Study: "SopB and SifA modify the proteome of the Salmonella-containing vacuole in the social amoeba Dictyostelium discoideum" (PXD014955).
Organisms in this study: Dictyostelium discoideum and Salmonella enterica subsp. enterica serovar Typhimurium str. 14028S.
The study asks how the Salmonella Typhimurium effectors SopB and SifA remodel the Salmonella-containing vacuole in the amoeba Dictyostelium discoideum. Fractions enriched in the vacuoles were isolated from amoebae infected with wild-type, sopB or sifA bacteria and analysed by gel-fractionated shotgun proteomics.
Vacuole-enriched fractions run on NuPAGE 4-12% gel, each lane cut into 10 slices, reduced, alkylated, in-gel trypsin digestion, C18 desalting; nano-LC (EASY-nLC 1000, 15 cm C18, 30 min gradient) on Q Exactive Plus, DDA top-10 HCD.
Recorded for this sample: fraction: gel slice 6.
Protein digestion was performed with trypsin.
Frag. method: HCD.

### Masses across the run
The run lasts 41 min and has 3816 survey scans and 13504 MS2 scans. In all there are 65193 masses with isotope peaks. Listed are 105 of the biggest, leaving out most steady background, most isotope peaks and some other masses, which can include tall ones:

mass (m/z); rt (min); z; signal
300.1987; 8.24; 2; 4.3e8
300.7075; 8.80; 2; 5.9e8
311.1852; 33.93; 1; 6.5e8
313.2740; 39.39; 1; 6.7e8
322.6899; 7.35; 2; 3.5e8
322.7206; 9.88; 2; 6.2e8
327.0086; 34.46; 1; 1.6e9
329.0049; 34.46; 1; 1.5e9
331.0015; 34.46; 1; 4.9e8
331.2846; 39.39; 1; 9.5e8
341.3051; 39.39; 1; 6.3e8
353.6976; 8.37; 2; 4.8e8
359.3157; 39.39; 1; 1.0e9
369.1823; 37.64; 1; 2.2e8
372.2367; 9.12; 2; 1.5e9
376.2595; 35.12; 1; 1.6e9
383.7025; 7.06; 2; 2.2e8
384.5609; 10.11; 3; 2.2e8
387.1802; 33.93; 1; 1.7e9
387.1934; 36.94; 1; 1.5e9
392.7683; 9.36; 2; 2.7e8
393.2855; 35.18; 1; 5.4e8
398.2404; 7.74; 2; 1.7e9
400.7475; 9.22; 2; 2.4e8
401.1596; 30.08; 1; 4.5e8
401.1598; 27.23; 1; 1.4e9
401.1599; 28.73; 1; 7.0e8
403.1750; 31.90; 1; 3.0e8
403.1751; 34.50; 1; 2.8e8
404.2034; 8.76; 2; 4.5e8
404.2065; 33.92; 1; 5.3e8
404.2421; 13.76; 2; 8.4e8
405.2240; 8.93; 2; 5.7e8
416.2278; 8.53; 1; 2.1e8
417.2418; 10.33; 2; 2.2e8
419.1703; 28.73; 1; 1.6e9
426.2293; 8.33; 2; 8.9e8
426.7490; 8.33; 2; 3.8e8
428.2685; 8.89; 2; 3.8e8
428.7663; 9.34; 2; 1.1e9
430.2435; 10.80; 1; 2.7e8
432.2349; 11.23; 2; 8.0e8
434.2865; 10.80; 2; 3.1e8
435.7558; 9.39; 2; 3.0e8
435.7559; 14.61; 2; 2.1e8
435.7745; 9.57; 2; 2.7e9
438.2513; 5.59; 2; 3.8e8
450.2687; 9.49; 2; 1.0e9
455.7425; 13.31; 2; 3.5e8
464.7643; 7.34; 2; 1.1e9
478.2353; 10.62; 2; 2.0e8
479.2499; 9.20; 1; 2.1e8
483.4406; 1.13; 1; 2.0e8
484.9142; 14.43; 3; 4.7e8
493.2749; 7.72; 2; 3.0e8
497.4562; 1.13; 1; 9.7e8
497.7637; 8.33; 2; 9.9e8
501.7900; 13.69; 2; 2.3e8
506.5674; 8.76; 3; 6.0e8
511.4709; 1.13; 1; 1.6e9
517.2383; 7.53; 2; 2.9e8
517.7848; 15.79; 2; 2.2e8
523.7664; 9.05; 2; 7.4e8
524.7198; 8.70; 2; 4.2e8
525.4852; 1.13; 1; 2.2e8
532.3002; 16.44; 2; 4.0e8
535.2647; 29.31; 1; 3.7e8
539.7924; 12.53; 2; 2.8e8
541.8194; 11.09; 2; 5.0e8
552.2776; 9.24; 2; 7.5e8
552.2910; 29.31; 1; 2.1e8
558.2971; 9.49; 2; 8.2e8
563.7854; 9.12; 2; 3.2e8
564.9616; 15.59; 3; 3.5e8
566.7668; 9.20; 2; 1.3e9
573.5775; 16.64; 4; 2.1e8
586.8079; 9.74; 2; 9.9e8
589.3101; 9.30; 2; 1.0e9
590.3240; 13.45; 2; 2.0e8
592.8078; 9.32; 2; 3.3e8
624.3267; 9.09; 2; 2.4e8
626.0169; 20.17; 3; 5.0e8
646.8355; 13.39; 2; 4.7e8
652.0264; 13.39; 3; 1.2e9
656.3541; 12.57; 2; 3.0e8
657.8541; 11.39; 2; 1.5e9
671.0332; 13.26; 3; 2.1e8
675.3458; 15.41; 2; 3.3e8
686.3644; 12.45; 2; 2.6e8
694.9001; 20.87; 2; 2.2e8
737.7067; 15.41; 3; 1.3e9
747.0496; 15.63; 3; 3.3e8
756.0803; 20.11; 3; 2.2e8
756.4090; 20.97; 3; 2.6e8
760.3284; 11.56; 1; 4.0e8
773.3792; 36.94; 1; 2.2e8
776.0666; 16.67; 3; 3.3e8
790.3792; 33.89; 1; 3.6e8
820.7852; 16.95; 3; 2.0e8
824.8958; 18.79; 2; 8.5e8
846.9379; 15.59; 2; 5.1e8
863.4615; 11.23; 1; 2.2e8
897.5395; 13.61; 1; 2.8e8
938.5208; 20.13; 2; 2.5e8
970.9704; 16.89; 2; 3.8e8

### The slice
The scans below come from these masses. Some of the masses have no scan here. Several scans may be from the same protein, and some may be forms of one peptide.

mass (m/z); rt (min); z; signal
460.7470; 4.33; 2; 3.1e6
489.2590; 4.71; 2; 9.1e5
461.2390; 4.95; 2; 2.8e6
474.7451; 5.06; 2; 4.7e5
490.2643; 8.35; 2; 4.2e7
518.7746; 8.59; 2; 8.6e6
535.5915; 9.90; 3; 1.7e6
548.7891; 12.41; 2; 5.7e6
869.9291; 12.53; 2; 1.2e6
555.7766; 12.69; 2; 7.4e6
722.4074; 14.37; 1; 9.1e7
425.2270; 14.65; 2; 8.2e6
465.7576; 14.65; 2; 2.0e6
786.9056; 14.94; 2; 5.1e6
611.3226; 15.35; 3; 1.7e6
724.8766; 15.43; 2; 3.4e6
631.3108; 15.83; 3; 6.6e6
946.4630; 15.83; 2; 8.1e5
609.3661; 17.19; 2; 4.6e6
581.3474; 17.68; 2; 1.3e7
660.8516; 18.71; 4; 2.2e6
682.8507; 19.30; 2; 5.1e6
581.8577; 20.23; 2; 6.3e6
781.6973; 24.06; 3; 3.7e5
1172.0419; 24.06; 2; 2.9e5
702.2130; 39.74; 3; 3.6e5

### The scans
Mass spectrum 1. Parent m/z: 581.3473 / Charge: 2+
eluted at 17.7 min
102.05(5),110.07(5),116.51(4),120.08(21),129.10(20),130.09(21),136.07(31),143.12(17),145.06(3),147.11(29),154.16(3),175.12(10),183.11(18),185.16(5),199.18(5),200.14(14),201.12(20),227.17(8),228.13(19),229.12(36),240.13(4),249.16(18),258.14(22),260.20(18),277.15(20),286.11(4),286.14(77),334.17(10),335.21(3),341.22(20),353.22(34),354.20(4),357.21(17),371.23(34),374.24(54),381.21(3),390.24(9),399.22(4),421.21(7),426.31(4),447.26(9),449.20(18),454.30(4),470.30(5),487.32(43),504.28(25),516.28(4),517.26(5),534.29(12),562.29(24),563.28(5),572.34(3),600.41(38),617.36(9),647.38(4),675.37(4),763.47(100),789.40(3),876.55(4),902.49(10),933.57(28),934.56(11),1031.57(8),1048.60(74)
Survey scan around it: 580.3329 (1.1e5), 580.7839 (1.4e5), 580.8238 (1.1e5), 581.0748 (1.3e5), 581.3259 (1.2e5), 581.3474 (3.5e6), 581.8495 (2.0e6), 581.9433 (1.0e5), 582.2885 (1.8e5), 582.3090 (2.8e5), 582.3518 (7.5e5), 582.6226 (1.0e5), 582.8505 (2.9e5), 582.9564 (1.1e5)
Peptide matches:
* IN[+0.9840]GIYLINIK (prob. 99%)
From: Peroxisomal multifunctional enzyme A (mfeA, Q9NKW1)
Fragment assignments: 129.10 y1-H2O, 130.09 y1-NH3, 136.07 imm Y, 147.11 y1, 199.18 int(LI-CO), 200.14 int(IN-CO), 201.12 a2, 227.17 int(LI), 228.13 int(IN), 229.12 b2, 249.16 int(IY-CO), 258.14 a3, 260.20 y2, 277.15 int(IY), 286.14 b3, 334.17 int(GIY), 341.22 int(LIN), 357.21 y3-NH3, 371.23 a4, 374.24 y3, 381.21 b4-H2O, 390.24 int(IYL), 399.22 b4, 447.26 int(GIYL), 449.20 int(N[+0.9840]GIY), 454.30 int(LINI), 470.30 y4-NH3, 487.32 y4, 504.28 int(YLIN), 534.29 a5, 562.29 b5, 572.34 parent-H2O²⁺, 600.41 y5, 647.38 a6, 675.37 b6, 763.47 y6, 876.55 y7, 902.49 b8, 933.57 y8, 1031.57 y9-NH3, 1048.60 y9

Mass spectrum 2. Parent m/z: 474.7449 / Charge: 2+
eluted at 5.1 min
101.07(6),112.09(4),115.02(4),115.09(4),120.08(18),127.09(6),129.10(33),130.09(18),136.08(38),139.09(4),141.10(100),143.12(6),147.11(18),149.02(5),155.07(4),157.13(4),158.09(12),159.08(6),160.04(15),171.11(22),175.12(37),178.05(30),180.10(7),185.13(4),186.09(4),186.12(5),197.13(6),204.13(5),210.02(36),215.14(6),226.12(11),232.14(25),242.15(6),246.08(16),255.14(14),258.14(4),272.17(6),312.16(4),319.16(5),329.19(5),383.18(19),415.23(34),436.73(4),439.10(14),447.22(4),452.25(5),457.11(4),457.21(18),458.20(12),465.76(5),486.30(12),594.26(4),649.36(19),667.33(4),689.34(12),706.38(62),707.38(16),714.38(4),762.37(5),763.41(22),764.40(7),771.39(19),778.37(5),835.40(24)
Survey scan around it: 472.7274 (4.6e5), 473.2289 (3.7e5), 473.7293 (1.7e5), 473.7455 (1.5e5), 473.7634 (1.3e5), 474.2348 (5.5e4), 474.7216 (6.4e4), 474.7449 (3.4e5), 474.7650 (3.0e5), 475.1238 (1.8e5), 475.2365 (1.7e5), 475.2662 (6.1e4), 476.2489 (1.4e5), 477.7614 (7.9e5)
Peptide matches:
* LGALM[+15.9949]QGS[+27.9949]K (prob. 40%)
From: Peroxisomal multifunctional enzyme A (mfeA, Q9NKW1), if the peptide is right
Fragment assignments: 101.07 imm Q, 129.10 y1-H2O, 130.09 y1-NH3, 143.12 a2, 147.11 y1, 171.11 b2, 242.15 b3, 319.16 y3, 447.22 y4, 594.26 y5, 714.38 y7-CH4SO, 778.37 y7, 835.40 y8

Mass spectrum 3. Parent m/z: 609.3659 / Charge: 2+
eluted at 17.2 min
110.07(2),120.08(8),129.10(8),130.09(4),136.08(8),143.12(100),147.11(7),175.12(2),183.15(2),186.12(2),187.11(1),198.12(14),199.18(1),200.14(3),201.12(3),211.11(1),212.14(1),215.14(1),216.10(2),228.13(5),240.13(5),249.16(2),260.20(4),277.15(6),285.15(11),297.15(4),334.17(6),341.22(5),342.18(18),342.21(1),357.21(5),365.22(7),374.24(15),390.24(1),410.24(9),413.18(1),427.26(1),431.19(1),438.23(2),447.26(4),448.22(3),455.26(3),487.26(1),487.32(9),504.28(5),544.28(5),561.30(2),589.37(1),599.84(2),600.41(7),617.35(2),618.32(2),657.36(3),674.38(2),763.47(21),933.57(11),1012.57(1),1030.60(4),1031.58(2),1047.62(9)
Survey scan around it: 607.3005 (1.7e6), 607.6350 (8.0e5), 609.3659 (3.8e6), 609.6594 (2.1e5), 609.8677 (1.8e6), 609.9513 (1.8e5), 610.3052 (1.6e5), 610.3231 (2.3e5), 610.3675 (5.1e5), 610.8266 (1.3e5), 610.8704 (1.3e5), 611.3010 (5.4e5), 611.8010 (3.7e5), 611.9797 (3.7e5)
Compared with scan 1, this peptide measures about 56.04 Da heavier. Shared peaks include scan 1's y1, y2, y3, y4, y5, y6 and y8. Moved by the same mass: scan 1's b2 to 285.15, b3 to 342.18, b4 to 455.26, b5 to 618.32.
Peptide matches:
* [+57.0215]-INGIYLINIK (prob. 90%)
From: Peroxisomal multifunctional enzyme A (mfeA, Q9NKW1)
Fragment assignments: 129.10 y1-H2O, 130.09 y1-NH3, 136.08 imm Y, 143.12 a1, 147.11 y1, 200.14 int(IN-CO), 228.13 int(IN), 249.16 int(IY-CO), 260.20 y2, 277.15 int(IY), 285.15 b2, 334.17 int(GIY), 341.22 int(LIN), 342.18 b3, 357.21 y3-NH3, 374.24 y3, 390.24 int(IYL), 427.26 a4, 438.23 b4-NH3, 447.26 int(GIYL), 448.22 int(NGIY), 455.26 b4, 487.32 y4, 504.28 int(YLIN), 600.41 y5, 618.32 b5, 763.47 y6, 933.57 y8, 1030.60 y9-NH3, 1047.62 y9

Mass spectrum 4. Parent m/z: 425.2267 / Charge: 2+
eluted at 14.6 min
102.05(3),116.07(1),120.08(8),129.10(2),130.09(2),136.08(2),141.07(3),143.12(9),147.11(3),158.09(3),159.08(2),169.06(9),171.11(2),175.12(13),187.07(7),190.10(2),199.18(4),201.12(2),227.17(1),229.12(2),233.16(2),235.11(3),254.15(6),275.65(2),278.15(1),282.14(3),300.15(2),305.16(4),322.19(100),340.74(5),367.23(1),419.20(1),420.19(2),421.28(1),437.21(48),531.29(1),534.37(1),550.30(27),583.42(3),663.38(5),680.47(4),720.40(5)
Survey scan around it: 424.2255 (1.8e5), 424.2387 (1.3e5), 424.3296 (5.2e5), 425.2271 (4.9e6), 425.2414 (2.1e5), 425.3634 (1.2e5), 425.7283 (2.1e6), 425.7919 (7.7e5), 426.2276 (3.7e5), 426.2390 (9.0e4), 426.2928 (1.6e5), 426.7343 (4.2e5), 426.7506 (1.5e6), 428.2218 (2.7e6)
Peptide matches:
* EGLLDFR (prob. 99%)
From: Guanine nucleotide-binding protein alpha-8 subunit (gpaH, P34046)
Fragment assignments: 102.05 a1, 120.08 imm F, 143.12 int(GL-CO), 158.09 y1-NH3, 159.08 a2, 169.06 b2-H2O, 171.11 int(GL), 175.12 y1, 187.07 b2, 199.18 int(LL-CO), 201.12 int(LD-CO), 227.17 int(LL), 229.12 int(LD), 275.65 y4²⁺, 282.14 b3-H2O, 300.15 b3, 305.16 y2-NH3, 322.19 y2, 419.20 y3-H2O, 420.19 y3-NH3, 437.21 y3, 550.30 y4, 663.38 y5, 720.40 y6

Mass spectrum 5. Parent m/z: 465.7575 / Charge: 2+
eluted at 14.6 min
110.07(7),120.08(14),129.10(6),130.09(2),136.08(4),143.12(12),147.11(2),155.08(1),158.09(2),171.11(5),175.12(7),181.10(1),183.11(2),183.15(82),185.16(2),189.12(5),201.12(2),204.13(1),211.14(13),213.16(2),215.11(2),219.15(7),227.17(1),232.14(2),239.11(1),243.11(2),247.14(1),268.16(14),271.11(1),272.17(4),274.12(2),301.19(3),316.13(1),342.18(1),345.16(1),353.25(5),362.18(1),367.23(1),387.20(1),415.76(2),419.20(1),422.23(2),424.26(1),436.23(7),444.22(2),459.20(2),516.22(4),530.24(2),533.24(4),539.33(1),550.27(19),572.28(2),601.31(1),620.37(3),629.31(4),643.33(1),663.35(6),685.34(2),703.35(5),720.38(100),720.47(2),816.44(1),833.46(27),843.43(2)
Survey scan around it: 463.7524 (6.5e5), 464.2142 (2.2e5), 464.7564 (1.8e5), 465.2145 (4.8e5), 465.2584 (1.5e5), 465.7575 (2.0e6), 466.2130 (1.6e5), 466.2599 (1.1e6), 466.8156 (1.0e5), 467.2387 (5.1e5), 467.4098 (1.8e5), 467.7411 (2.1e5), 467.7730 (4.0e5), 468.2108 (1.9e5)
Peptide matches:
* PIGINGFGR (prob. 90%)
From: Glyceraldehyde-3-phosphate dehydrogenase (gpdA, Q94469)
Fragment assignments: 120.08 imm F, 143.12 int(IG-CO), 158.09 y1-NH3, 171.11 int(IG), 175.12 y1, 183.15 a2, 211.14 b2, 215.11 y2-NH3, 232.14 y2, 268.16 b3, 342.18 int(GING), 362.18 y3-NH3, 419.20 y4-NH3, 436.23 y4, 533.24 y5-NH3, 550.27 y5, 663.35 y6, 703.35 y7-NH3, 720.38 y7, 833.46 y8

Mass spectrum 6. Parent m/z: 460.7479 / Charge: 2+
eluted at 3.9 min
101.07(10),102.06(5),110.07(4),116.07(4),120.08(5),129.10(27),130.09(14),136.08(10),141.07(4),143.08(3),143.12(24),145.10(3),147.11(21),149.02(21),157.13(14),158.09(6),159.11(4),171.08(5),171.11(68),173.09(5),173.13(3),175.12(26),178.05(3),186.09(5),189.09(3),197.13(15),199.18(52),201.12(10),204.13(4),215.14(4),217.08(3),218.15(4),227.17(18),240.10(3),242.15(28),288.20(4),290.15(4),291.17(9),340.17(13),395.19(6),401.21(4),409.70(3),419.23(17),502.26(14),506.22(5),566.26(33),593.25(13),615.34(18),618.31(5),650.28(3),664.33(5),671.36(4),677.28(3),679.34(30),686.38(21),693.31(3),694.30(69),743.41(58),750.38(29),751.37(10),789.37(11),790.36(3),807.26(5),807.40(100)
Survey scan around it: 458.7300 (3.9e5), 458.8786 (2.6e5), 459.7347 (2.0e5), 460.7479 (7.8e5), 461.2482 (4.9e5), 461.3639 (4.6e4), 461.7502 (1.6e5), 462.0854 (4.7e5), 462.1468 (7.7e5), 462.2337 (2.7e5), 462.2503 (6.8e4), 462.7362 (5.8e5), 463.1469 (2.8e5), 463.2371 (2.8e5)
Peptide matches:
* LGALM[+15.9949]QGSK (prob. 99%)
From: Peroxisomal multifunctional enzyme A (mfeA, Q9NKW1)
Fragment assignments: 101.07 imm Q, 129.10 y1-H2O, 130.09 y1-NH3, 143.12 a2, 147.11 y1, 158.09 int(QG-CO), 171.11 b2, 186.09 int(QG), 242.15 b3, 291.17 y3, 340.17 y6²⁺, 401.21 y4-H2O, 419.23 y4, 502.26 y5-CH4SO, 566.26 y5, 615.34 y6-CH4SO, 679.34 y6, 686.38 y7-CH4SO, 743.41 y8-CH4SO, 750.38 y7, 807.40 y8

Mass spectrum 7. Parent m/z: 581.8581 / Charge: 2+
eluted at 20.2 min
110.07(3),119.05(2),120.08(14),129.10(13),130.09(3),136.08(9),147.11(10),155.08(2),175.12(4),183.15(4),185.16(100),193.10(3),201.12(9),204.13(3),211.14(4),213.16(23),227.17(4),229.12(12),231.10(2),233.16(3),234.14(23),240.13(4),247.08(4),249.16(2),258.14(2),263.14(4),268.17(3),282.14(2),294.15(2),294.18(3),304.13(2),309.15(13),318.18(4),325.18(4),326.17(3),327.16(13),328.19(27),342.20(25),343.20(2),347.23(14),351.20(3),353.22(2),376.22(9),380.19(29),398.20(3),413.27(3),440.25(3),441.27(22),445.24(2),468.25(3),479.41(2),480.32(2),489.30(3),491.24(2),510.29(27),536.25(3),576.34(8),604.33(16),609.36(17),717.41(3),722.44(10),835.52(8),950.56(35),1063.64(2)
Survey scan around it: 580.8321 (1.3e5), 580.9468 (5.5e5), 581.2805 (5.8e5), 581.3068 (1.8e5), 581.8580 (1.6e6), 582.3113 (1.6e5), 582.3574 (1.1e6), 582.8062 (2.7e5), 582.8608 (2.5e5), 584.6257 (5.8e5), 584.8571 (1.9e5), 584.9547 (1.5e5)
Peptide matches:
* VIDLLVYISK (prob. 99%)
From: Glyceraldehyde-3-phosphate dehydrogenase (gpdA, Q94469)
Fragment assignments: 129.10 y1-H2O, 130.09 y1-NH3, 136.08 imm Y, 147.11 y1, 185.16 a2, 201.12 int(IS), 213.16 b2, 227.17 int(LL), 229.12 int(ID), 234.14 y2, 263.14 int(VY), 328.19 b3, 342.20 int(IDL), 347.23 y3, 376.22 int(LVY), 413.27 a4, 441.27 b4, 489.30 int(LLVY), 510.29 y4, 609.36 y5, 722.44 y6, 835.52 y7, 950.56 y8, 1063.64 y9

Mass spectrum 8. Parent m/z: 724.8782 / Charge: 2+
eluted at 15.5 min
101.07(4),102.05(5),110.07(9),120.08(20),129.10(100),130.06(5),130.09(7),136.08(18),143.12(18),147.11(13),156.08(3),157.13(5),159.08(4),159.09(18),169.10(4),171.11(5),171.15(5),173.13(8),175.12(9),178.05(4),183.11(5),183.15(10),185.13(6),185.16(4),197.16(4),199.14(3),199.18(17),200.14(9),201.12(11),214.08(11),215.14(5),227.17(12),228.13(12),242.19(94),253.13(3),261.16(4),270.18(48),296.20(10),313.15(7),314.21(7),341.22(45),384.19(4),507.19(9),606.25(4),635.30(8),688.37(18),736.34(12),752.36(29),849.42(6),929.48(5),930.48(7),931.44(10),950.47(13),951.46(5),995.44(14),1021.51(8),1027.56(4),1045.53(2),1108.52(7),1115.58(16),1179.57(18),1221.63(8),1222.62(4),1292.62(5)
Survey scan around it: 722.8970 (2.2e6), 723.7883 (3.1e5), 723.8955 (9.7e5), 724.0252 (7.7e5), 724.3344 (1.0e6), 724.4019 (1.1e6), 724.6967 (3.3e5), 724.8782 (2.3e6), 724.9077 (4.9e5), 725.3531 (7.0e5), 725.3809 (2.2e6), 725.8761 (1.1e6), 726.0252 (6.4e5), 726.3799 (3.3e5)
Peptide matches:
* [+57.0215]-VLAINEPFM[+15.9949]DVK (prob. 35%)
From: Glyceraldehyde-3-phosphate dehydrogenase (gpdA, Q94469), if the peptide is right
Fragment assignments: 102.05 imm E, 120.08 imm F, 129.10 a1, 130.09 y1-NH3, 147.11 y1, 157.13 int(LA-CO), 185.13 int(LA), 200.14 int(IN-CO), 228.13 int(IN), 242.19 a2, 270.18 b2, 341.22 b3, 507.19 int(PFM[+15.9949]D), 606.25 int(PFM[+15.9949]DV), 688.37 y6-CH4SO, 752.36 y6, 931.44 y8-CH4SO, 995.44 y8, 1115.58 y10-CH4SO, 1179.57 y10

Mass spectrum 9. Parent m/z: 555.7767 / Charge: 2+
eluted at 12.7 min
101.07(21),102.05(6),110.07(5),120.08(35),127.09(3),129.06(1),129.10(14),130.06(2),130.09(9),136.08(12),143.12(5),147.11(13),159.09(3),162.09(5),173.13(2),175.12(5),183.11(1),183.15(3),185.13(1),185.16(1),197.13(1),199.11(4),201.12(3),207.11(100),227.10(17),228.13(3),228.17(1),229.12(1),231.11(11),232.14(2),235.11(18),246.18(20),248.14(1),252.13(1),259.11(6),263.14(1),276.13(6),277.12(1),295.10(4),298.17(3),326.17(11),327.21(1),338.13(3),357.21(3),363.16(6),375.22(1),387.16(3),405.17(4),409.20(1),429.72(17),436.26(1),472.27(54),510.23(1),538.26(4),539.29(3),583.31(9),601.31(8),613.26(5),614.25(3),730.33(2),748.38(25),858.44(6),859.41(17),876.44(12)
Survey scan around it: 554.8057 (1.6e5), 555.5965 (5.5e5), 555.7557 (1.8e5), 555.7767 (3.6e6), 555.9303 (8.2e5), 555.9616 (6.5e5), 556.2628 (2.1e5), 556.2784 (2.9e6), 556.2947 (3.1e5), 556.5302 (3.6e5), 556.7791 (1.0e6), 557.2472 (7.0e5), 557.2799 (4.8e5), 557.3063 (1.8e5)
Peptide matches:
* SFQFEPEVK (prob. 99%)
From: Guanine nucleotide-binding protein alpha-8 subunit (gpaH, P34046)
Fragment assignments: 101.07 imm Q, 102.05 imm E, 120.08 imm F, 129.10 y1-H2O, 130.09 y1-NH3, 147.11 y1, 199.11 int(EP-CO), 201.12 int(EV-CO), 207.11 a2, 227.10 int(EP), 228.17 y2-H2O, 229.12 int(EV), 235.11 b2, 246.18 y2, 248.14 int(FQ-CO), 259.11 int(FE-H2O), 276.13 int(FQ), 277.12 int(FE), 326.17 int(PEV), 357.21 y3-H2O, 363.16 b3, 375.22 y3, 387.16 int(QFE-H2O), 405.17 int(QFE), 429.72 y7-H2O²⁺, 472.27 y4, 510.23 b4, 583.31 y5-H2O, 601.31 y5, 748.38 y6, 858.44 y7-H2O, 859.41 y7-NH3, 876.44 y7

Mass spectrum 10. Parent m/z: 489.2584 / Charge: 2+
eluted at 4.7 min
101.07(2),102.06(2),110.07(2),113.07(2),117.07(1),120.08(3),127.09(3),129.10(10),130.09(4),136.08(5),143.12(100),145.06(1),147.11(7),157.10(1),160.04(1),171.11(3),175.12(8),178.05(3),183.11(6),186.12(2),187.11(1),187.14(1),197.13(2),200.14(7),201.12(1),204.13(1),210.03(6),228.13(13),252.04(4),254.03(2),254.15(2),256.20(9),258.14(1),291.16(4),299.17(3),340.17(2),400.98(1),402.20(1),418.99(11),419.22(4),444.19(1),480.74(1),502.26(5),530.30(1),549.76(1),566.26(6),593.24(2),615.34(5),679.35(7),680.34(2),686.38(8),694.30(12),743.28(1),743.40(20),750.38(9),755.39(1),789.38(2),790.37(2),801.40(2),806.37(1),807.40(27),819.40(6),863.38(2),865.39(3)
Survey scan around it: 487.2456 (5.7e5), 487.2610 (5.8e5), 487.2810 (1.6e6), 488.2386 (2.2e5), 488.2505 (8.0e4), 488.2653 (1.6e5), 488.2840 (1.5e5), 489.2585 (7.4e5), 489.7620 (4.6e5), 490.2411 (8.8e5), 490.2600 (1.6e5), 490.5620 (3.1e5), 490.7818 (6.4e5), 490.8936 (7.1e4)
Against scan 6, this peptide measures about 57.02 Da heavier. Shared peaks include scan 6's y1, y3, y4, y5, y6, y6²⁺, y7 and y8. Moved by the same mass: scan 6's b2 to 228.13, b3 to 299.17.
Peptide matches:
* [+57.0215]-LGALM[+15.9949]QGSK (prob. 80%)
From: Peroxisomal multifunctional enzyme A (mfeA, Q9NKW1), if the peptide is right
Fragment assignments: 101.07 imm Q, 117.07 int(GS-CO), 129.10 y1-H2O, 130.09 y1-NH3, 143.12 a1, 145.06 int(GS), 147.11 y1, 171.11 b1, 200.14 a2, 228.13 b2, 291.16 y3, 299.17 b3, 340.17 y6²⁺, 402.20 y4-NH3, 419.22 y4, 480.74 parent-NH3²⁺, 502.26 y5-CH4SO, 566.26 y5, 615.34 y6-CH4SO, 679.35 y6, 686.38 y7-CH4SO, 743.40 y8-CH4SO, 750.38 y7, 789.38 y8-H2O, 790.37 y8-NH3, 807.40 y8

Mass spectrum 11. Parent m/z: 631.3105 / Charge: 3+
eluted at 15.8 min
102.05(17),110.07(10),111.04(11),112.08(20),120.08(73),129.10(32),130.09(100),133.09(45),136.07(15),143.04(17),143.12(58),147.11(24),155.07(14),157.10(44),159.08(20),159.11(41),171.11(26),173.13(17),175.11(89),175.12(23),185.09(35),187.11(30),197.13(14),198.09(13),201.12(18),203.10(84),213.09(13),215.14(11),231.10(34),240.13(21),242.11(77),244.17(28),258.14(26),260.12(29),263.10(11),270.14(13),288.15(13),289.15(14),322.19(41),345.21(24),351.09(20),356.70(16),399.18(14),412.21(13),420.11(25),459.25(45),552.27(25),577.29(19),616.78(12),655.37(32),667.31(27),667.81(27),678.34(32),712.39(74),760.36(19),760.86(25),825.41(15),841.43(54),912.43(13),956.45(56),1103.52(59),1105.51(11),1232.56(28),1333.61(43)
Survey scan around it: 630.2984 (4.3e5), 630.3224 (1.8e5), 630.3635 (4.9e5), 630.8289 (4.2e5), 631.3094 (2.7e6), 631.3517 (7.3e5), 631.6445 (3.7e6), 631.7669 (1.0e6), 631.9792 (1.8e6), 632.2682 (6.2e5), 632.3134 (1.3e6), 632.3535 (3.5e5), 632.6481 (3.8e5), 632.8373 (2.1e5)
Peptide matches:
* TTGISVTEFDEGPVHFR (prob. 99%)
From: Guanine nucleotide-binding protein alpha-8 subunit (gpaH, P34046)
Fragment assignments: 102.05 imm E, 110.07 imm H, 120.08 imm F, 143.12 int(GI-CO), 159.08 int(TG), 159.11 int(SV-CO), 171.11 int(GI), 173.13 int(IS-CO), 175.11 a2, 175.12 y1, 185.09 b2-H2O, 187.11 int(SV), 197.13 int(PV), 201.12 int(IS), 203.10 b2, 213.09 int(TE-H2O), 231.10 int(TE), 240.13 int(GIS-H2O), 242.11 b3-H2O, 258.14 int(GIS), 260.12 b3, 263.10 int(FD), 270.14 int(SVT-H2O), 288.15 int(SVT), 322.19 y2, 356.70 y6²⁺, 412.21 y7-H2O²⁺, 459.25 y3, 552.27 y9²⁺, 616.78 y10²⁺, 655.37 y5, 667.31 y11²⁺, 667.81 y11²⁺ isotope, 712.39 y6, 760.36 y13²⁺, 760.86 y13²⁺ isotope, 841.43 y7, 956.45 y8, 1103.52 y9, 1232.56 y10, 1333.61 y11

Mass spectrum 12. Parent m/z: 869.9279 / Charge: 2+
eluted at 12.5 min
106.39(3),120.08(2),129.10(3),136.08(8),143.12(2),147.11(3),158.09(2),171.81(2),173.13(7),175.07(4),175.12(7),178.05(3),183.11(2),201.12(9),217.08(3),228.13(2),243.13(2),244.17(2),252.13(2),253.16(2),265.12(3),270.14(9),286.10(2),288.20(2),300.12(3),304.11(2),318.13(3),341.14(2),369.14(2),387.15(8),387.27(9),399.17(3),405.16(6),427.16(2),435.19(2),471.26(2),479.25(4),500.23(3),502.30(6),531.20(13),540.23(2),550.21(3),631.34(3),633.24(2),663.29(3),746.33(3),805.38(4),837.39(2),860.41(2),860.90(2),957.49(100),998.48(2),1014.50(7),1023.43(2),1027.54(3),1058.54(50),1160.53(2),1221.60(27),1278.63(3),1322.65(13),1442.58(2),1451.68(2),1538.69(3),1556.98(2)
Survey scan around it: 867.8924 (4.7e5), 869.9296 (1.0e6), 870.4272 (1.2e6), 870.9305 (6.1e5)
Peptide matches:
* ISSETYTPTQEDVLR (prob. 99%)
From: Guanine nucleotide-binding protein alpha-9 subunit (gpaI, Q54R41)
Fragment assignments: 136.08 imm Y, 158.09 y1-NH3, 173.13 a2, 175.07 int(SS), 175.12 y1, 183.11 b2-H2O, 201.12 b2, 217.08 int(SE), 265.12 int(TY), 270.14 b3-H2O, 286.10 int(SSE-H2O), 288.20 y2, 300.12 int(SET-H2O), 304.11 int(SSE), 318.13 int(SET), 387.27 y3, 405.16 int(SSET), 479.25 y8²⁺, 500.23 b5-H2O, 502.30 y4, 631.34 y5, 663.29 b6-H2O, 957.49 y8, 1058.54 y9, 1221.60 y10, 1322.65 y11, 1451.68 y12

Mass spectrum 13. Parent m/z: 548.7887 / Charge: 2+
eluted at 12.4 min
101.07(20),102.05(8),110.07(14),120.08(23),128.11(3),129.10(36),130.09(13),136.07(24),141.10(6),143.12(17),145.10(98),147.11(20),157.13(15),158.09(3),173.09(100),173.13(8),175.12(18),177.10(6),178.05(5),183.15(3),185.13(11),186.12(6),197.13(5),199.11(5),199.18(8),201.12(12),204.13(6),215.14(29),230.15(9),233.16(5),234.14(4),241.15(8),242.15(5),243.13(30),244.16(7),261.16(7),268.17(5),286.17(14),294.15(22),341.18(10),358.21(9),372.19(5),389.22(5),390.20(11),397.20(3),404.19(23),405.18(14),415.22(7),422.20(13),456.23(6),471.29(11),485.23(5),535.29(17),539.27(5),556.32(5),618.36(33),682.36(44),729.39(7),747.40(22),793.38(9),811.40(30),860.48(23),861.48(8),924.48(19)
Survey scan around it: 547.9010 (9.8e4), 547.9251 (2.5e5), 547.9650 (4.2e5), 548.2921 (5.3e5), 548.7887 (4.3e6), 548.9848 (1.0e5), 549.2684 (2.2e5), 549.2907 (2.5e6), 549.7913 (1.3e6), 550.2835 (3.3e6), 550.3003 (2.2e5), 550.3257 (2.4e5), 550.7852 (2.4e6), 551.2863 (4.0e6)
Peptide matches:
* TALEFIQM[+15.9949]K (prob. 99%)
From: Guanine nucleotide-binding protein alpha-8 subunit (gpaH, P34046)
Fragment assignments: 101.07 imm Q, 102.05 imm E, 120.08 imm F, 129.10 y1-H2O, 130.09 y1-NH3, 145.10 a2, 147.11 y1, 157.13 int(AL-CO), 173.09 b2, 185.13 int(AL), 215.14 int(LE-CO), 230.15 y2-CH4SO, 233.16 int(FI-CO), 242.15 int(IQ), 243.13 int(LE), 261.16 int(FI), 268.17 b3-H2O, 286.17 b3, 294.15 y2, 358.21 y3-CH4SO, 372.19 int(LEF-H2O), 389.22 int(FIQ), 390.20 int(LEF), 397.20 b4-H2O, 404.19 y3-H2O, 405.18 y3-NH3, 415.22 b4, 422.20 y3, 471.29 y4-CH4SO, 535.29 y4, 618.36 y5-CH4SO, 682.36 y5, 747.40 y6-CH4SO, 793.38 y6-H2O, 811.40 y6, 860.48 y7-CH4SO, 924.48 y7

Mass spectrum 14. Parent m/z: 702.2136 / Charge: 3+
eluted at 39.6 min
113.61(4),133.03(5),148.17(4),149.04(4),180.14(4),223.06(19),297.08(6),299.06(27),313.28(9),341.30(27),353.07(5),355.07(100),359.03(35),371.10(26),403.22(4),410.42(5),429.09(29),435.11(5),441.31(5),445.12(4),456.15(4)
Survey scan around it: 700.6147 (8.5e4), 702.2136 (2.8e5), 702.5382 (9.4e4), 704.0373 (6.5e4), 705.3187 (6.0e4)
Peptide matches: no confident match

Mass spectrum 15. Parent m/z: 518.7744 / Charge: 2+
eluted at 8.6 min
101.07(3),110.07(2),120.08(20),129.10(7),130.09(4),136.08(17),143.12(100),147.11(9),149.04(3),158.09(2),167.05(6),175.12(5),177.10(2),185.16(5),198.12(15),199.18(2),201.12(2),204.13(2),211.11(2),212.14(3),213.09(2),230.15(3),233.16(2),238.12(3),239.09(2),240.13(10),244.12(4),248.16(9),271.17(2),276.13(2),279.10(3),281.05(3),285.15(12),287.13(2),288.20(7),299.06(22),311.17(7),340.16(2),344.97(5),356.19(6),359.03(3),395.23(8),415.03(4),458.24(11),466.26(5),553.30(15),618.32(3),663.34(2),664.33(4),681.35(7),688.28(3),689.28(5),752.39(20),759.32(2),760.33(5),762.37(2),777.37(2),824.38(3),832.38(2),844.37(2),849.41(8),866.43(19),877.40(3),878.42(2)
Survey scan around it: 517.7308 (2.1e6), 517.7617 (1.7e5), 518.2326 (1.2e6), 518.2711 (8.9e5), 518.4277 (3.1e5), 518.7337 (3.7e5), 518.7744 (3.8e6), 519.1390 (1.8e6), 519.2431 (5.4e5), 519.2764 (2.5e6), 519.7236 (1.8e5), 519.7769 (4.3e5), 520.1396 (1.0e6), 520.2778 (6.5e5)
Peptide matches:
* [+57.0215]-LNAQSAFTK (prob. 85%)
From: Peroxisomal multifunctional enzyme A (mfeA, Q9NKW1)
Fragment assignments: 101.07 imm Q, 120.08 imm F, 129.10 y1-H2O, 130.09 y1-NH3, 143.12 a1, 147.11 y1, 230.15 y2-H2O, 248.16 y2, 285.15 b2, 287.13 int(AQS), 356.19 b3, 395.23 y3, 466.26 y4, 553.30 y5, 663.34 y6-H2O, 664.33 y6-NH3, 681.35 y6, 752.39 y7, 849.41 y8-NH3, 866.43 y8

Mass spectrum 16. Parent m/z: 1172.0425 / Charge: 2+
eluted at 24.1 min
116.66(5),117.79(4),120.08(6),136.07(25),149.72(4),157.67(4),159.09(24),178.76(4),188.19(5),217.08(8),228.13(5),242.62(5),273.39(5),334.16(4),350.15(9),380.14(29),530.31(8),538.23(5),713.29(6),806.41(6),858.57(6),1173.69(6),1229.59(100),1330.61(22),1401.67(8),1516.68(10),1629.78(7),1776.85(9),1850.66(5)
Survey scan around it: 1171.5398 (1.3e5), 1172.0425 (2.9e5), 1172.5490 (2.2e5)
Peptide matches:
* SEYWFLDATPYYFENIQR via the M+1 peak (prob. 99%)
From: Guanine nucleotide-binding protein alpha-8 subunit (gpaH, P34046)
Fragment assignments: 120.08 imm F, 136.07 imm Y, 159.09 imm W, 217.08 b2, 228.13 int(NI), 350.15 int(YW), 380.14 b3, 530.31 y4, 713.29 b5, 806.41 y6, 1229.59 y9, 1401.67 y11, 1516.68 y12, 1629.78 y13, 1776.85 y14

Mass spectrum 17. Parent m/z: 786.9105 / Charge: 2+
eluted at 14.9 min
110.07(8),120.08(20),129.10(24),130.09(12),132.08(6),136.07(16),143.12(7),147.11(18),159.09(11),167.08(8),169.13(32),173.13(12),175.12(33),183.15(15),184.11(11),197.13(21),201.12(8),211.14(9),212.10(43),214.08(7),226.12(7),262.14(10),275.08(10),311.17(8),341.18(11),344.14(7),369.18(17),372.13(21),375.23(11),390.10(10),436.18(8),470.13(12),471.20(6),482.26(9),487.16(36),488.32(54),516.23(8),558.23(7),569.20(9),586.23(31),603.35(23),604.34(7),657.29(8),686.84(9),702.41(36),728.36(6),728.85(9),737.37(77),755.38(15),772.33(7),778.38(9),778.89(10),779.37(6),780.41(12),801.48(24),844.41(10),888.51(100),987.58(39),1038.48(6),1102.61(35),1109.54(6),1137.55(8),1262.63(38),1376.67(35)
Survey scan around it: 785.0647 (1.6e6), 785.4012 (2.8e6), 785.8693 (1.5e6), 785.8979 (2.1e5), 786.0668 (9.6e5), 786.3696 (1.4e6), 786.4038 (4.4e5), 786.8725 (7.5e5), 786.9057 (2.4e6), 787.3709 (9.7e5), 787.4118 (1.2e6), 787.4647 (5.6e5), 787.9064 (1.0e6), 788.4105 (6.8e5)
Peptide matches:
* VPNC[+57.0215]DVSVVDLTVR (prob. 90%)
From: Glyceraldehyde-3-phosphate dehydrogenase (gpdA, Q94469)
Fragment assignments: 169.13 a2, 173.13 int(TV-CO), 175.12 y1, 184.11 int(PN-CO), 197.13 b2, 201.12 int(TV), 212.10 int(PN), 275.08 int(NC[+57.0215]), 311.17 b3, 372.13 int(PNC[+57.0215]), 375.23 y3, 390.10 int(NC[+57.0215]D), 471.20 b4, 487.16 int(PNC[+57.0215]D), 488.32 y4, 558.23 a5, 569.20 b5-NH3, 586.23 b5, 603.35 y5, 702.41 y6, 728.36 y13-H2O²⁺, 728.85 y13-NH3²⁺, 737.37 y13²⁺, 772.33 b7, 778.38 parent-NH3²⁺, 778.89 parent-NH3²⁺ isotope, 801.48 y7, 888.51 y8, 987.58 y9, 1102.61 y10, 1262.63 y11, 1376.67 y12

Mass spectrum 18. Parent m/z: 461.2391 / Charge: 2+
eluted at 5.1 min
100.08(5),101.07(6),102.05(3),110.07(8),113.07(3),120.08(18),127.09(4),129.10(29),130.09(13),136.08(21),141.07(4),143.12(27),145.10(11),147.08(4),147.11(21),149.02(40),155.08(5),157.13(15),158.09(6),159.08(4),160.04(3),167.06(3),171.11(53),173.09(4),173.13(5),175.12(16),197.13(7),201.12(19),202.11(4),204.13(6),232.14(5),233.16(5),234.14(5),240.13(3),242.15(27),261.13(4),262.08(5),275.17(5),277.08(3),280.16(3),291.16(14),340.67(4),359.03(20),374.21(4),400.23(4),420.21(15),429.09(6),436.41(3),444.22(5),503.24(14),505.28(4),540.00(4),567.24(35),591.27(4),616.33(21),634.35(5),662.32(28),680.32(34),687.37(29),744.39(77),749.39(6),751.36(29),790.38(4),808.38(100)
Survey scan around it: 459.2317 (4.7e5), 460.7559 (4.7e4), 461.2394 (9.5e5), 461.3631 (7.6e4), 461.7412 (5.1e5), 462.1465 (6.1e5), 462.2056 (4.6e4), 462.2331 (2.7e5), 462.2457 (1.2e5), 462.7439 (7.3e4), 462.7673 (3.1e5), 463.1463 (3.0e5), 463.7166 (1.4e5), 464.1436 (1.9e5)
Against scan 6, this peptide measures about 0.98 Da heavier. Recurring here: scan 6's b2, b3, y1 and y3. Moved by the same mass, divided by the ion's charge: that scan's y4 to 420.21, y5 to 567.24, y6 to 680.32, y6²⁺ to 340.67, y7 to 751.36.
Peptide matches:
* LGALM[+15.9949]Q[+0.9840]GSK (prob. 99%)
From: Peroxisomal multifunctional enzyme A (mfeA, Q9NKW1)
Fragment assignments: 129.10 y1-H2O, 130.09 y1-NH3, 143.12 a2, 147.11 y1, 171.11 b2, 234.14 y2, 242.15 b3, 261.13 int(LM[+15.9949]), 277.08 int(M[+15.9949]Q[+0.9840]), 291.16 y3, 340.67 y6²⁺, 420.21 y4, 503.24 y5-CH4SO, 567.24 y5, 616.33 y6-CH4SO, 662.32 y6-H2O, 680.32 y6, 687.37 y7-CH4SO, 744.39 y8-CH4SO, 751.36 y7, 790.38 y8-H2O, 808.38 y8

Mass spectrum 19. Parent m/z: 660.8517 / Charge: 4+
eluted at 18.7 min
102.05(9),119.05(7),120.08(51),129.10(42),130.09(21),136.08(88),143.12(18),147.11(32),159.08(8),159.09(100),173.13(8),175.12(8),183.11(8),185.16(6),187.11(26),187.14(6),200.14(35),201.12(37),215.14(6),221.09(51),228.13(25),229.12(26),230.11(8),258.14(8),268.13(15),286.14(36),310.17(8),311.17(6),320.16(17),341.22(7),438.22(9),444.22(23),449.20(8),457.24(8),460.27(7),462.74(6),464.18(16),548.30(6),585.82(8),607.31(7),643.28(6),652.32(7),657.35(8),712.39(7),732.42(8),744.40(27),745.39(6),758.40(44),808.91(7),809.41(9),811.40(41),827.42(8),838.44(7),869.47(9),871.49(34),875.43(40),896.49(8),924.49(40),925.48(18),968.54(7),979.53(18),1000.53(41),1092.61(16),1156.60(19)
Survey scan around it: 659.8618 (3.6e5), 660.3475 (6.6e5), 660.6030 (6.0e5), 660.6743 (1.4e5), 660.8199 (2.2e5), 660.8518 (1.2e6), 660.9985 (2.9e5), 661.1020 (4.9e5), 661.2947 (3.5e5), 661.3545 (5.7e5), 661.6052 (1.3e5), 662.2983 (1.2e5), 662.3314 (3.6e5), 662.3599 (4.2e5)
Peptide matches:
* IIHENFGIVEGLM[+15.9949]TTVHAITATQK via the M+1 peak (prob. 90%)
From: Glyceraldehyde-3-phosphate dehydrogenase (gpdA, Q94469)
Fragment assignments: 102.05 imm E, 120.08 imm F, 129.10 y1-H2O, 130.09 y1-NH3, 147.11 y1, 258.14 y2-NH3, 268.13 int(VEG-H2O), 286.14 int(VEG), 462.74 b8²⁺, 548.30 y5, 585.82 y11²⁺, 607.31 b5, 712.39 y14-CH4SO²⁺, 732.42 y7, 744.40 y14²⁺, 808.91 y15²⁺, 809.41 y15²⁺ isotope, 811.40 b7, 827.42 b15-H2O²⁺, 869.47 y8, 896.49 a8, 924.49 b8, 968.54 y9

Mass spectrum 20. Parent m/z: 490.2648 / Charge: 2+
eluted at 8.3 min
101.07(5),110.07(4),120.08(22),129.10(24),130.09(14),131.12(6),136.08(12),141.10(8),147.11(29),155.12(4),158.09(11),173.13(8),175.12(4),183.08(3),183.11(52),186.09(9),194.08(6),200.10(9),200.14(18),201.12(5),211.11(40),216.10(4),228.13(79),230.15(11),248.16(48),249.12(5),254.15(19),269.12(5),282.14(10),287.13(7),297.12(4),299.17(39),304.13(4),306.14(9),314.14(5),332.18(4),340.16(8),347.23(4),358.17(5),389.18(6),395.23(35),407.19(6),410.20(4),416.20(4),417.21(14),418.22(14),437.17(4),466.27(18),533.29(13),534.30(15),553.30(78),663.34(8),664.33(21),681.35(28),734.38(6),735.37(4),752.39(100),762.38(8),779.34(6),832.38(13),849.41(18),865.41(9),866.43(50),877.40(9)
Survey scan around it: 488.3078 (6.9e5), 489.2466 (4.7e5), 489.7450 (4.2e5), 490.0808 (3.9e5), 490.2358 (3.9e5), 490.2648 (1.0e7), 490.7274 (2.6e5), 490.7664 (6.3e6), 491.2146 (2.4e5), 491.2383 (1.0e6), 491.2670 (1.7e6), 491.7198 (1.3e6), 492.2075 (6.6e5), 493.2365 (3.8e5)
Relative to scan 15, the neutral mass is about 57.02 Da lighter. Recurring here: scan 15's y1, y2, y3, y4, y5, y6, y7 and y8. Shifted by that mass: that scan's b2 to 228.13, b3 to 299.17.
Peptide matches:
* LNAQSAFTK (prob. 99%)
From: Peroxisomal multifunctional enzyme A (mfeA, Q9NKW1)
Fragment assignments: 101.07 imm Q, 120.08 imm F, 129.10 y1-H2O, 130.09 y1-NH3, 147.11 y1, 158.09 int(NA-CO), 186.09 int(NA), 200.10 int(AQ), 200.14 a2, 211.11 b2-NH3, 216.10 int(QS), 228.13 b2, 230.15 y2-H2O, 248.16 y2, 249.12 int(FT), 269.12 int(AQS-H2O), 282.14 b3-NH3, 287.13 int(AQS), 299.17 b3, 306.14 int(SAF), 314.14 int(NAQ), 332.18 y6-H2O²⁺, 358.17 int(AQSA), 395.23 y3, 407.19 int(SAFT), 410.20 b4-NH3, 466.27 y4, 553.30 y5, 663.34 y6-H2O, 664.33 y6-NH3, 681.35 y6, 734.38 y7-H2O, 735.37 y7-NH3, 752.39 y7, 849.41 y8-NH3, 866.43 y8

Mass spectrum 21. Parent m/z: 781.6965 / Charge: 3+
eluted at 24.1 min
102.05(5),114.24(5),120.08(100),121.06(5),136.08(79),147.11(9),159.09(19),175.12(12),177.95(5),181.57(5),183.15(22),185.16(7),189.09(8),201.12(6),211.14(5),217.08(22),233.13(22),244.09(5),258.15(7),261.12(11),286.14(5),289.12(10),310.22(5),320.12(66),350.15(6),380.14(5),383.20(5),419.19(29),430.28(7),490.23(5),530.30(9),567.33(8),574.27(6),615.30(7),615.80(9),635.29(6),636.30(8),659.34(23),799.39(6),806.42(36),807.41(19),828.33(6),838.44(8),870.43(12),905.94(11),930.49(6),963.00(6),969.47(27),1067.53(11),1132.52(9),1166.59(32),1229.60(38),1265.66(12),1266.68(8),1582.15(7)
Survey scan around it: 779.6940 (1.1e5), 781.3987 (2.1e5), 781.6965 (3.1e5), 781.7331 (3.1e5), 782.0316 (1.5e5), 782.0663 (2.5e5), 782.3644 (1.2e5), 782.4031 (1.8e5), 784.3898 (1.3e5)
Peptide matches:
* SEYWFLDATPYYFENIQR via the M+1 peak (prob. 99%)
From: Guanine nucleotide-binding protein alpha-8 subunit (gpaH, P34046)
Fragment assignments: 102.05 imm E, 120.08 imm F, 136.08 imm Y, 159.09 imm W, 175.12 y1, 189.09 a2, 217.08 b2, 233.13 int(PY-CO), 244.09 int(EN), 261.12 int(PY), 350.15 int(YW), 380.14 b3, 530.30 y4, 615.30 y9²⁺, 615.80 y9²⁺ isotope, 659.34 y5, 806.42 y6, 969.47 y7, 1132.52 y8, 1229.60 y9

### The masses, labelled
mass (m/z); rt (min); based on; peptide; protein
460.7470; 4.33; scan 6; LGALM[+15.9949]QGSK; mfeA
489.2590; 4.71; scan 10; [+57.0215]-LGALM[+15.9949]QGSK (uncertain); mfeA, if the peptide is right
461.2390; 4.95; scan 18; LGALM[+15.9949]Q[+0.9840]GSK; mfeA
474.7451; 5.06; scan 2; LGALM[+15.9949]QGS[+27.9949]K (only a guess); mfeA, if the peptide is right
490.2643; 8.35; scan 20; LNAQSAFTK; mfeA
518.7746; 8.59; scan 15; [+57.0215]-LNAQSAFTK; mfeA
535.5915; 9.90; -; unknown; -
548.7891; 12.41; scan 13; TALEFIQM[+15.9949]K; gpaH
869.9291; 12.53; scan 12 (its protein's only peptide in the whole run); ISSETYTPTQEDVLR; gpaI (rests on one peptide)
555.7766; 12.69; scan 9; SFQFEPEVK; gpaH
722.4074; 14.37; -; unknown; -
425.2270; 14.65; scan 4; EGLLDFR; gpaH
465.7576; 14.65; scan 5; PIGINGFGR; gpdA
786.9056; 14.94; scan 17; VPNC[+57.0215]DVSVVDLTVR; gpdA
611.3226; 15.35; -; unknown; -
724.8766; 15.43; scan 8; [+57.0215]-VLAINEPFM[+15.9949]DVK (only a guess); gpdA, if the peptide is right
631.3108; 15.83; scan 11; TTGISVTEFDEGPVHFR; gpaH
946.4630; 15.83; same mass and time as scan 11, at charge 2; TTGISVTEFDEGPVHFR; gpaH
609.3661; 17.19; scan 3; [+57.0215]-INGIYLINIK; mfeA
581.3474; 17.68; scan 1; IN[+0.9840]GIYLINIK; mfeA
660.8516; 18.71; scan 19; IIHENFGIVEGLM[+15.9949]TTVHAITATQK via the M+1 peak; gpdA
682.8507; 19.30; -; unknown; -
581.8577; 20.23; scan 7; VIDLLVYISK; gpdA
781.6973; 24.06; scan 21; SEYWFLDATPYYFENIQR via the M+1 peak; gpaH
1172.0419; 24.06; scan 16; SEYWFLDATPYYFENIQR via the M+1 peak; gpaH
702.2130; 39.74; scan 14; unknown; -

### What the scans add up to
- Scans 1, 3, 6, 15, 18 and 20: 3 peptides of Peroxisomal multifunctional enzyme A (mfeA, Q9NKW1). These scans cover residues 353-362, 409-417 and 432-440 of its 441 residues. Scans 2 and 10 may belong here too.
- Scans 4, 9, 11, 13, 16 and 21: 5 peptides of Guanine nucleotide-binding protein alpha-8 subunit (gpaH, P34046). These scans cover residues 28-34, 108-116, 143-160, 180-196 and 297-305 of its 403 residues.
- Scans 5, 7, 17 and 19: 4 peptides of Glyceraldehyde-3-phosphate dehydrogenase (gpdA, Q94469). These scans cover residues 4-12, 162-185, 234-247 and 324-333 of its 335 residues. Scan 8 may belong here too.